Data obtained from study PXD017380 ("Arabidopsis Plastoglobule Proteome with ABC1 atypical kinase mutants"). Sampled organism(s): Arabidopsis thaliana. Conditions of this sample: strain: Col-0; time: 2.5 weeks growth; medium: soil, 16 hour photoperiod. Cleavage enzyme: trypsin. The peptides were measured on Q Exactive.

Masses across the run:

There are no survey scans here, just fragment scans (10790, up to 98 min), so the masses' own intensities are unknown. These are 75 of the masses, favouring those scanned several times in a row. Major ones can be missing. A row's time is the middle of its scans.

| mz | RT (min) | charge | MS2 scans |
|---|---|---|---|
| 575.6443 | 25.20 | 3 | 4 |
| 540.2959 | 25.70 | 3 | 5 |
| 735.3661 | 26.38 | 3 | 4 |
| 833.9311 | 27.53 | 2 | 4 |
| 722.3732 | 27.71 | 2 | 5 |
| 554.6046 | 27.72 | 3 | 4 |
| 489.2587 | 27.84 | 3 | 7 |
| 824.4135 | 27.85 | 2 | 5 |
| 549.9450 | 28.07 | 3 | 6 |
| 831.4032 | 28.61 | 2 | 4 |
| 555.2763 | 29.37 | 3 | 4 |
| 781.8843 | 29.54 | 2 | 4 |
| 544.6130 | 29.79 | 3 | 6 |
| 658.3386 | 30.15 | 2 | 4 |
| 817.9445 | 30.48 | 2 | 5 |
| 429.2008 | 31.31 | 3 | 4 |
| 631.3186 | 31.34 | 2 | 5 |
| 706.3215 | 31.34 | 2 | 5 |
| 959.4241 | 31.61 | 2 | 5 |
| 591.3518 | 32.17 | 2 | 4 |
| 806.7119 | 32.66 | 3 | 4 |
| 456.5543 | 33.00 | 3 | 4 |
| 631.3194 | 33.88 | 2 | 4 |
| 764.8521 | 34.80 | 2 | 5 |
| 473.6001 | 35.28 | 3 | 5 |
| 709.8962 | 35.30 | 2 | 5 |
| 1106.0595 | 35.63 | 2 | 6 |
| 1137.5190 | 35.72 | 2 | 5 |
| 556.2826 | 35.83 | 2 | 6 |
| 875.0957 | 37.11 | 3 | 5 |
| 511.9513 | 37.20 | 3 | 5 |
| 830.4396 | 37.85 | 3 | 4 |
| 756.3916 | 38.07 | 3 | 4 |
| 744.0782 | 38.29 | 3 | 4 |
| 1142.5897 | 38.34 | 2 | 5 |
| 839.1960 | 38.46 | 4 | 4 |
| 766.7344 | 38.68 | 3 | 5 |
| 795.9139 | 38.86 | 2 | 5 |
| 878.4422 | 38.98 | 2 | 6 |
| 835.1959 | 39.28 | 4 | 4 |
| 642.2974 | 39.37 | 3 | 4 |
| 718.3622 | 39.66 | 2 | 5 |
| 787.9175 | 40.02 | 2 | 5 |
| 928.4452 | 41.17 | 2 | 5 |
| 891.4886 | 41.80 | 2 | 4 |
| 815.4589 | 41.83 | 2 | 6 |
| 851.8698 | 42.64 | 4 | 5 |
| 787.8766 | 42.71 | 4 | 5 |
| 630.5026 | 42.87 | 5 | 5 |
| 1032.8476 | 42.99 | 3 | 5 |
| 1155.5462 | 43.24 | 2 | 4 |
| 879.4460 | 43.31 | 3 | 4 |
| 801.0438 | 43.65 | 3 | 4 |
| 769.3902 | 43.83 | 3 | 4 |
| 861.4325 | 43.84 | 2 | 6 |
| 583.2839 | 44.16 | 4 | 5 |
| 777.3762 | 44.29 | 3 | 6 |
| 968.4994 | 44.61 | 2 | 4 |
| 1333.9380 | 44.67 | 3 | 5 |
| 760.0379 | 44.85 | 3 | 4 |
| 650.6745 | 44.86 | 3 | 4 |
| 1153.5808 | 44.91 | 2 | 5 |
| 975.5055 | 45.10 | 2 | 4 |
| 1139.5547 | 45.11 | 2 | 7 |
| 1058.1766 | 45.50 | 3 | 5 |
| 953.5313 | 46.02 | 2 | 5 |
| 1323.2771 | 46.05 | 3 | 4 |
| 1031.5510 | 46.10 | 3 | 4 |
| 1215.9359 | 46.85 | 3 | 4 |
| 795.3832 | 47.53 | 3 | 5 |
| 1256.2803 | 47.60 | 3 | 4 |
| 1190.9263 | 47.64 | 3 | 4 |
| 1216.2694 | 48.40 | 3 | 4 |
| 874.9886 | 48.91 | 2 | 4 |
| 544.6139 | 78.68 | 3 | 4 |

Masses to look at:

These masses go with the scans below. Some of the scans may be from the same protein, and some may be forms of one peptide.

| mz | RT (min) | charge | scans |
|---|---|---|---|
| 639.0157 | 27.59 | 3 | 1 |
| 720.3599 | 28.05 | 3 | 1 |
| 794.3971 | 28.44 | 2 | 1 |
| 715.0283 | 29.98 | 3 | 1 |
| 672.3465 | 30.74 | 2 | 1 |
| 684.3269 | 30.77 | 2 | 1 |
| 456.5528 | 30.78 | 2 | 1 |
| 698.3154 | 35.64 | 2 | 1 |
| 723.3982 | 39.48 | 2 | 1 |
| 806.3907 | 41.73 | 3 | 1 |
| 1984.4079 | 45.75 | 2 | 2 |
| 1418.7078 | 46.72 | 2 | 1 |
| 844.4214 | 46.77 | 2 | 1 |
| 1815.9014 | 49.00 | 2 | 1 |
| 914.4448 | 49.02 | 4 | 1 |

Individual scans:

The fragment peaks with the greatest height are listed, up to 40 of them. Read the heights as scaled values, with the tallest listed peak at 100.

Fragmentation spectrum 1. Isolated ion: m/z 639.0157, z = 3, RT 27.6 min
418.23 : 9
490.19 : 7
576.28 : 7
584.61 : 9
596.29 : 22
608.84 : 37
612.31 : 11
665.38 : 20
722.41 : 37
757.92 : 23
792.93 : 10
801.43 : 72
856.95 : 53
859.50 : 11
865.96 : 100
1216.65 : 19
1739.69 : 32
Best match: ALESANLGGDKLNTIDKR, probability 90%
Source protein: 3-oxoacyl-[acyl-carrier-protein] synthase I, chloroplastic (KAS1, P52410)
Peak labels: [(418.23, "y3"), (608.84, "y11^2+"), (665.38, "y12^2+"), (722.41, "y13^2+"), (757.92, "y14^2+"), (792.93, "y15-NH3^2+"), (801.43, "y15^2+"), (856.95, "y16-H2O^2+"), (859.50, "y7"), (865.96, "y16^2+"), (1216.65, "y11")]

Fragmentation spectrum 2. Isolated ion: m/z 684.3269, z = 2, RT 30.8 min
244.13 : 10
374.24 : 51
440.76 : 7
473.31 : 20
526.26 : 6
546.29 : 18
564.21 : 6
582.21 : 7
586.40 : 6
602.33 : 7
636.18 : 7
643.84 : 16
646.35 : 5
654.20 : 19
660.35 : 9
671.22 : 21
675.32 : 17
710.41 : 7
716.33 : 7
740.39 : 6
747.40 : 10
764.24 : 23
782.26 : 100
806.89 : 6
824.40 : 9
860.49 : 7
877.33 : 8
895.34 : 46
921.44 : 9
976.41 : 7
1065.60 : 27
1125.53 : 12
Best match: DANVDDQIVLNK and an aluminium ion in place of three protons (+23.958 Da), position not fixed by the fragments, probability 40%
Source protein: Large ribosomal subunit protein bL21c (RPL21, P51412), if the peptide is right
Peak labels: [(374.24, "y3"), (473.31, "y4"), (586.40, "y5"), (636.18, "b6-H2O"), (654.20, "b6"), (675.32, "p-H2O^2+"), (764.24, "b7-H2O"), (782.26, "b7"), (877.33, "b8-H2O"), (895.34, "b8"), (976.41, "b9-H2O")]

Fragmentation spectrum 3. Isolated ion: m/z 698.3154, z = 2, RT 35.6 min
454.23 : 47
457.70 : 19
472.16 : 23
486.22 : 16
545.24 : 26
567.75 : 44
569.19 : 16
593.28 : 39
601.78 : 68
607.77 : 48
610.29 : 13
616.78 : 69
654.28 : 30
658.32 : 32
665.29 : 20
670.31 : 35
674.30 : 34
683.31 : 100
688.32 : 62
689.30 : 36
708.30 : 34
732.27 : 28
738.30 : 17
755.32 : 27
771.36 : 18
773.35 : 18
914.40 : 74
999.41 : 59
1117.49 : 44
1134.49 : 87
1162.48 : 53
Best match: YPGGAFDPLGYSK + an aluminium ion in place of three protons (+23.958 Da) (site open), probability 90%
Source protein: Chlorophyll a-b binding protein 6, chloroplastic (LHCA1, Q01667)
Peak labels: [(454.23, "y4"), (569.19, "int PGGAFD(al)"), (593.28, "b6"), (607.77, "y12-H2O^2+"), (616.78, "y12^2+"), (689.30, "p-H2O^2+"), (732.27, "b7"), (999.41, "b10"), (1117.49, "y11-H2O"), (1162.48, "b11")]

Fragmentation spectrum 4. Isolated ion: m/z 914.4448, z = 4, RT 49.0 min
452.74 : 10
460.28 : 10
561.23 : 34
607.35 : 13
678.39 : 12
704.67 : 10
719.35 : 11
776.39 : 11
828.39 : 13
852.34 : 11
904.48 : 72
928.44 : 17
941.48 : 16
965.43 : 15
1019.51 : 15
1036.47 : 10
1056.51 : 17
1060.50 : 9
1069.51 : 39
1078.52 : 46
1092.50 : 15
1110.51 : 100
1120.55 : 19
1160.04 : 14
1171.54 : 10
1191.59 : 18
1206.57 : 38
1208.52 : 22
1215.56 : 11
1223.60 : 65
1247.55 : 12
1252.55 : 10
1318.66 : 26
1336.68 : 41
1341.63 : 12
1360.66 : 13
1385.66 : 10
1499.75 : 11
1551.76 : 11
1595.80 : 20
Best match: not identified

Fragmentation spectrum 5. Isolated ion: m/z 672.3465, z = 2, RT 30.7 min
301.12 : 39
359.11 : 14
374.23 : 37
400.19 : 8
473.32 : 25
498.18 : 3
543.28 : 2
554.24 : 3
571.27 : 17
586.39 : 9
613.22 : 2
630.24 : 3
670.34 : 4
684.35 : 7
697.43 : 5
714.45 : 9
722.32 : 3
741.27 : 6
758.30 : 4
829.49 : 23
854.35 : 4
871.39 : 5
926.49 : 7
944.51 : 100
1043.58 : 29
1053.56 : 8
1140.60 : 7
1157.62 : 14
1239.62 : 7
Best match: DANVDDQIVLNK, probability 99%
Source protein: Large ribosomal subunit protein bL21c (RPL21, P51412)
Peak labels: [(301.12, "b3"), (374.23, "y3"), (473.32, "y4"), (498.18, "b5-NH3"), (586.39, "y5"), (613.22, "b6-NH3"), (630.24, "b6"), (697.43, "y6-NH3"), (714.45, "y6"), (741.27, "b7-NH3"), (758.30, "b7"), (829.49, "y7"), (854.35, "b8-NH3"), (871.39, "b8"), (926.49, "y8-H2O"), (944.51, "y8"), (1043.58, "y9"), (1140.60, "y10-NH3"), (1157.62, "y10")]

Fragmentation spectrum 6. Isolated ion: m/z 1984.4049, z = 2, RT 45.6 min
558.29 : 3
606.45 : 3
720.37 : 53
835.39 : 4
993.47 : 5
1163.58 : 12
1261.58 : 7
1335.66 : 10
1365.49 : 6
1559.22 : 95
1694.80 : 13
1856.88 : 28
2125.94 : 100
Best match: YLGPFSGEPPSYLTGEFPGDYGWDTAGLSADPETFAR, probability 60%
Source protein: a variant or close relative of Chlorophyll a-b binding protein 2, chloroplastic (LHCB1.1, P0CJ48), if the peptide is right
Peak labels: [(720.37, "y6"), (835.39, "y7"), (993.47, "y9"), (1163.58, "y11"), (1335.66, "y13"), (1559.22, "y29^2+"), (1856.88, "y17"), (2125.94, "y20")]

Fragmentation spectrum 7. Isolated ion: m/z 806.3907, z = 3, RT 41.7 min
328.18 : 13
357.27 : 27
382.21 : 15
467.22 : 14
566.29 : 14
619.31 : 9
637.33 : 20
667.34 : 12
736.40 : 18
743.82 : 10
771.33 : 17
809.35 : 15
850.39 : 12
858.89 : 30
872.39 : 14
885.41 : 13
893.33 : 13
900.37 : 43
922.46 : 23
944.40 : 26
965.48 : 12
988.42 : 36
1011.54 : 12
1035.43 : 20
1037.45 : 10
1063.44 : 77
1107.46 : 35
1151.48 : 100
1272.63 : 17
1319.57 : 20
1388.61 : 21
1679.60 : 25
Best match: ITGITGYEEYPASPNVAVGEVNL and an aluminium ion in place of three protons (+23.958 Da), position not fixed by the fragments, probability 40%
Source protein: Large ribosomal subunit protein bL21c (RPL21, P51412), if the peptide is right
Peak labels: [(328.18, "y3-NH3"), (382.21, "int PNVA"), (467.22, "int PASPN"), (566.29, "int PASPNV"), (988.42, "b9"), (1011.54, "y10"), (1151.48, "b10"), (1319.57, "b12"), (1388.61, "b13-H2O")]

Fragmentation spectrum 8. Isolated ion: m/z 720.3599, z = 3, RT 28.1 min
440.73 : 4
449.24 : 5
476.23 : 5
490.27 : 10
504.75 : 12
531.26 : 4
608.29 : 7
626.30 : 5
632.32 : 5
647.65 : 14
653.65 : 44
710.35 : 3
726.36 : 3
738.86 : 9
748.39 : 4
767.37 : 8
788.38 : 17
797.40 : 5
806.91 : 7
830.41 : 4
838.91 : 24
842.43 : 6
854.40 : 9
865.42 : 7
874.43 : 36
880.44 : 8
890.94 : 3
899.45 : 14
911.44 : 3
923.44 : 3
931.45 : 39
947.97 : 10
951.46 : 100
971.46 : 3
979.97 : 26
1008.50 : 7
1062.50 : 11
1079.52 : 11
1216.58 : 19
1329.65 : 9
Best match: SLPNATVM(ox)IHQPSGGYSGQAK, probability 99%
Source protein: ATP-dependent Clp protease proteolytic subunit 2, mitochondrial (CLPP2, Q9FN42)
Peak labels: [(476.23, "y10^2+"), (490.27, "y5"), (531.26, "y11-H2O^2+"), (710.35, "y7"), (738.86, "y14^2+"), (767.37, "y8"), (788.38, "y15^2+"), (806.91, "y16-CH4SO^2+"), (830.41, "b8"), (838.91, "y16^2+"), (842.43, "y17-CH4SO^2+"), (854.40, "y9"), (865.42, "y17-H2O^2+"), (874.43, "y17^2+"), (899.45, "y18-CH4SO^2+"), (931.45, "y18^2+"), (947.97, "y19-CH4SO^2+"), (951.46, "y10"), (971.46, "b19^2+"), (979.97, "y19^2+"), (1062.50, "y11-NH3"), (1079.52, "y11"), (1216.58, "y12"), (1329.65, "y13")]

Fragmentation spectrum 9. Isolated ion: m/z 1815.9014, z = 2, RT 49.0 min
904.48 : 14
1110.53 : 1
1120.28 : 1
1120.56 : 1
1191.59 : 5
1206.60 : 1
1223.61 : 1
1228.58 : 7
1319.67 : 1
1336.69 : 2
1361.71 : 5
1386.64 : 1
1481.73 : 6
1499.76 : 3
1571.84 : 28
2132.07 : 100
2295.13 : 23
Best match: VAGNGPLGEAEDLLYPGGSFDPLGLATDPEAFAELK, probability 90%
Source protein: Chlorophyll a-b binding protein 2, chloroplastic (LHCB1.1, P0CJ48) (or a close relative)
Peak labels: [(904.48, "y8"), (1110.53, "b12"), (1120.56, "y10"), (1191.59, "y11"), (1223.61, "b13"), (1319.67, "b14-NH3"), (1336.69, "b14"), (1361.71, "y13"), (1481.73, "b15-H2O"), (1499.76, "b15"), (1571.84, "y15"), (2132.07, "y21"), (2295.13, "y22")]

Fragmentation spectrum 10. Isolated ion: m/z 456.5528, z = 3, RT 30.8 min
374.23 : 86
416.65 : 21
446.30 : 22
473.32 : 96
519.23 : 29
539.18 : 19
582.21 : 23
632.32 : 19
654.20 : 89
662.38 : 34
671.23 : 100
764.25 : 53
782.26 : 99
Best match: DANVDDQIVLNK, carrying an aluminium ion in place of three protons (+23.958 Da) at an undetermined site, probability 40%
Source protein: Large ribosomal subunit protein bL21c (RPL21, P51412), if the peptide is right
Peak labels: [(473.32, "y4"), (539.18, "b5"), (654.20, "b6"), (764.25, "b7-H2O"), (782.26, "b7")]

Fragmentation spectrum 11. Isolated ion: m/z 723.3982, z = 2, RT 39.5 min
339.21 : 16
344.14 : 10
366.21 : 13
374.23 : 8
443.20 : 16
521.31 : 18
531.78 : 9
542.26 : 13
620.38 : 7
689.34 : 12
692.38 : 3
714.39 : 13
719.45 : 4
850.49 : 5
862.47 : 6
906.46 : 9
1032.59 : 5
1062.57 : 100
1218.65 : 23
Best match: QVGVPDMVVFLNK, probability 99%
Source protein: Elongation factor Tu, chloroplastic (TUFA, P17745)
Peak labels: [(366.21, "b4-H2O"), (374.23, "y3"), (521.31, "y4"), (531.78, "y9^2+"), (542.26, "int PDMVV"), (620.38, "y5"), (714.39, "p-H2O^2+"), (719.45, "y6"), (850.49, "y7"), (1062.57, "y9"), (1218.65, "y11")]

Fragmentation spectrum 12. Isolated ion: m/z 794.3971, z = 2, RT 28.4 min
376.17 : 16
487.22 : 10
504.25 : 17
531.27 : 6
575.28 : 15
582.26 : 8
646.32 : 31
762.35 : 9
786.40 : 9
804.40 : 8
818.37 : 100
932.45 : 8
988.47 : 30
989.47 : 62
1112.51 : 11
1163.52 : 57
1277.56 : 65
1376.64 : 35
Best match: IVVNC[+71.0371]GIGDAAQNDK, probability 90%
Source protein: Large ribosomal subunit protein uL5c (RPL5, O04603)
Peak labels: [(487.22, "y4-NH3"), (504.25, "y4"), (575.28, "y5"), (646.32, "y6"), (818.37, "y8"), (988.47, "y10")]

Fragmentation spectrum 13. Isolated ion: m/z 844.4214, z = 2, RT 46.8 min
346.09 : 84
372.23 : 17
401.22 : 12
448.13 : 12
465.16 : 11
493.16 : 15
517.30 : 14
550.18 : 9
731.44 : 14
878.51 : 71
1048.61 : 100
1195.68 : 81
Best match: DDDFFGIFTIEQIK, probability 90%
Source protein: Uncharacterized protein At1g32220, chloroplastic (At1g32220, Q9FVR6)
Peak labels: [(346.09, "b3"), (465.16, "a4"), (493.16, "b4"), (517.30, "y4"), (731.44, "y6"), (878.51, "y7"), (1048.61, "y9"), (1195.68, "y10")]

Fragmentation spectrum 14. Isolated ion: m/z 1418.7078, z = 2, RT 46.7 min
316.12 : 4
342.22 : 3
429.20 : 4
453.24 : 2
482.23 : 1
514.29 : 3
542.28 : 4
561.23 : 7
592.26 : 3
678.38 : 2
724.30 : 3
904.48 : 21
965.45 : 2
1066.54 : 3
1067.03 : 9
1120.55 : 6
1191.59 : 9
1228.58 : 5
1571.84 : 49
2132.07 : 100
Against scan 9, this peptide measures about 794.39 Da lighter. The peaks in common include that scan's y8, y10, y11, y15 and y21.
Best match: AEDLLYPGGSFDPLGLATDPEAFAELK, probability 90%
Source protein: Chlorophyll a-b binding protein 2, chloroplastic (LHCB1.1, P0CJ48) (or a close relative)
Peak labels: [(316.12, "b3"), (429.20, "b4"), (514.29, "a5"), (542.28, "b5"), (561.23, "int PGGSFD"), (678.38, "y6"), (904.48, "y8"), (1066.54, "y21^2+"), (1120.55, "y10"), (1191.59, "y11"), (1571.84, "y15"), (2132.07, "y21")]

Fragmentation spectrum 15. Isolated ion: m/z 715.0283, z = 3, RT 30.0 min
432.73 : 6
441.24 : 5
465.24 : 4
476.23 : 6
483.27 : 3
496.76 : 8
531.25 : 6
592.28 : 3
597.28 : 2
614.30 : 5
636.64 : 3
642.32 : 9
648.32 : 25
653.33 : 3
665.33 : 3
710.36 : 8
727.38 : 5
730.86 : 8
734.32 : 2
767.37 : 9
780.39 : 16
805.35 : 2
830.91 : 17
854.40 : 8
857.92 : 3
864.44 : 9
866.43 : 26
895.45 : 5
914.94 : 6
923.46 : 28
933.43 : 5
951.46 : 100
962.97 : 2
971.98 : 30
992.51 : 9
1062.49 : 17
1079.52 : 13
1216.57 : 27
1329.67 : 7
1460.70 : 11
Compared with scan 8, this peptide measures about 15.99 Da lighter. Recurring here: that scan's y8, y9, y10, y10^2+, y11, y12 and y13. Moved by the same mass, divided by the ion's charge: that scan's y14^2+ to 730.86, y15^2+ to 780.39, y16^2+ to 830.91, y17^2+ to 866.43, y18^2+ to 923.46.
Best match: SLPNATVMIHQPSGGYSGQAK, probability 99%
Source protein: ATP-dependent Clp protease proteolytic subunit 2, mitochondrial (CLPP2, Q9FN42)
Peak labels: [(476.23, "y10^2+"), (531.25, "y11-H2O^2+"), (614.30, "int PNATVM"), (648.32, "y19^3+"), (653.33, "y6"), (665.33, "y13^2+"), (730.86, "y14^2+"), (767.37, "y8"), (780.39, "y15^2+"), (830.91, "y16^2+"), (854.40, "y9"), (857.92, "y17-NH3^2+"), (866.43, "y17^2+"), (914.94, "y18-NH3^2+"), (923.46, "y18^2+"), (951.46, "y10"), (962.97, "y19-H2O^2+"), (971.98, "y19^2+"), (1062.49, "y11-NH3"), (1079.52, "y11"), (1216.57, "y12"), (1329.67, "y13"), (1460.70, "y14")]

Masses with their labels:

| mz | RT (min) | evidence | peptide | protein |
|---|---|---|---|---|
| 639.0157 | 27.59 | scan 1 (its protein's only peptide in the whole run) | ALESANLGGDKLNTIDKR | KAS1 (rests on one peptide) |
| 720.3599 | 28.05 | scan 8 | SLPNATVM(ox)IHQPSGGYSGQAK | CLPP2 |
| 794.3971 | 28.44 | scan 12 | IVVNC[+71.0371]GIGDAAQNDK | RPL5 |
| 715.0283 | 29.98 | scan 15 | SLPNATVMIHQPSGGYSGQAK | CLPP2 |
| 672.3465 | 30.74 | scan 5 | DANVDDQIVLNK | RPL21 |
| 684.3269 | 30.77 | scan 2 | DANVDDQIVLNK + an aluminium ion in place of three protons (+23.958 Da) (site open) (only a guess) | RPL21, if the peptide is right |
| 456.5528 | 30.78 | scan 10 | DANVDDQIVLNK with an aluminium ion in place of three protons (+23.958 Da); the site is not settled (only a guess) | RPL21, if the peptide is right |
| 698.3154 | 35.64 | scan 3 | YPGGAFDPLGYSK with an aluminium ion in place of three protons (+23.958 Da) (unlocalised) | LHCA1 |
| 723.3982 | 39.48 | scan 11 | QVGVPDMVVFLNK | TUFA |
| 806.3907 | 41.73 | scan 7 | ITGITGYEEYPASPNVAVGEVNL, carrying an aluminium ion in place of three protons (+23.958 Da) at an undetermined site (only a guess) | RPL21, if the peptide is right |
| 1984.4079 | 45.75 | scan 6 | YLGPFSGEPPSYLTGEFPGDYGWDTAGLSADPETFAR (uncertain) | a variant or close relative of LHCB1.1, if the peptide is right |
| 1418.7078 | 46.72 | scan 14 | AEDLLYPGGSFDPLGLATDPEAFAELK | LHCB1.1 (or a close relative) |
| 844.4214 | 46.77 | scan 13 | DDDFFGIFTIEQIK | At1g32220 |
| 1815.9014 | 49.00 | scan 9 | VAGNGPLGEAEDLLYPGGSFDPLGLATDPEAFAELK | LHCB1.1 (or a close relative) |
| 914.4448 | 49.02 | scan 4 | unassigned | - |

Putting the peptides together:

- Scans 9 and 14: 2 peptides of Chlorophyll a-b binding protein 2, chloroplastic (LHCB1.1, P0CJ48). These scans cover residues 177-212 of its 267 residues. Each could also come from a close relative. Scan 6 may belong here too.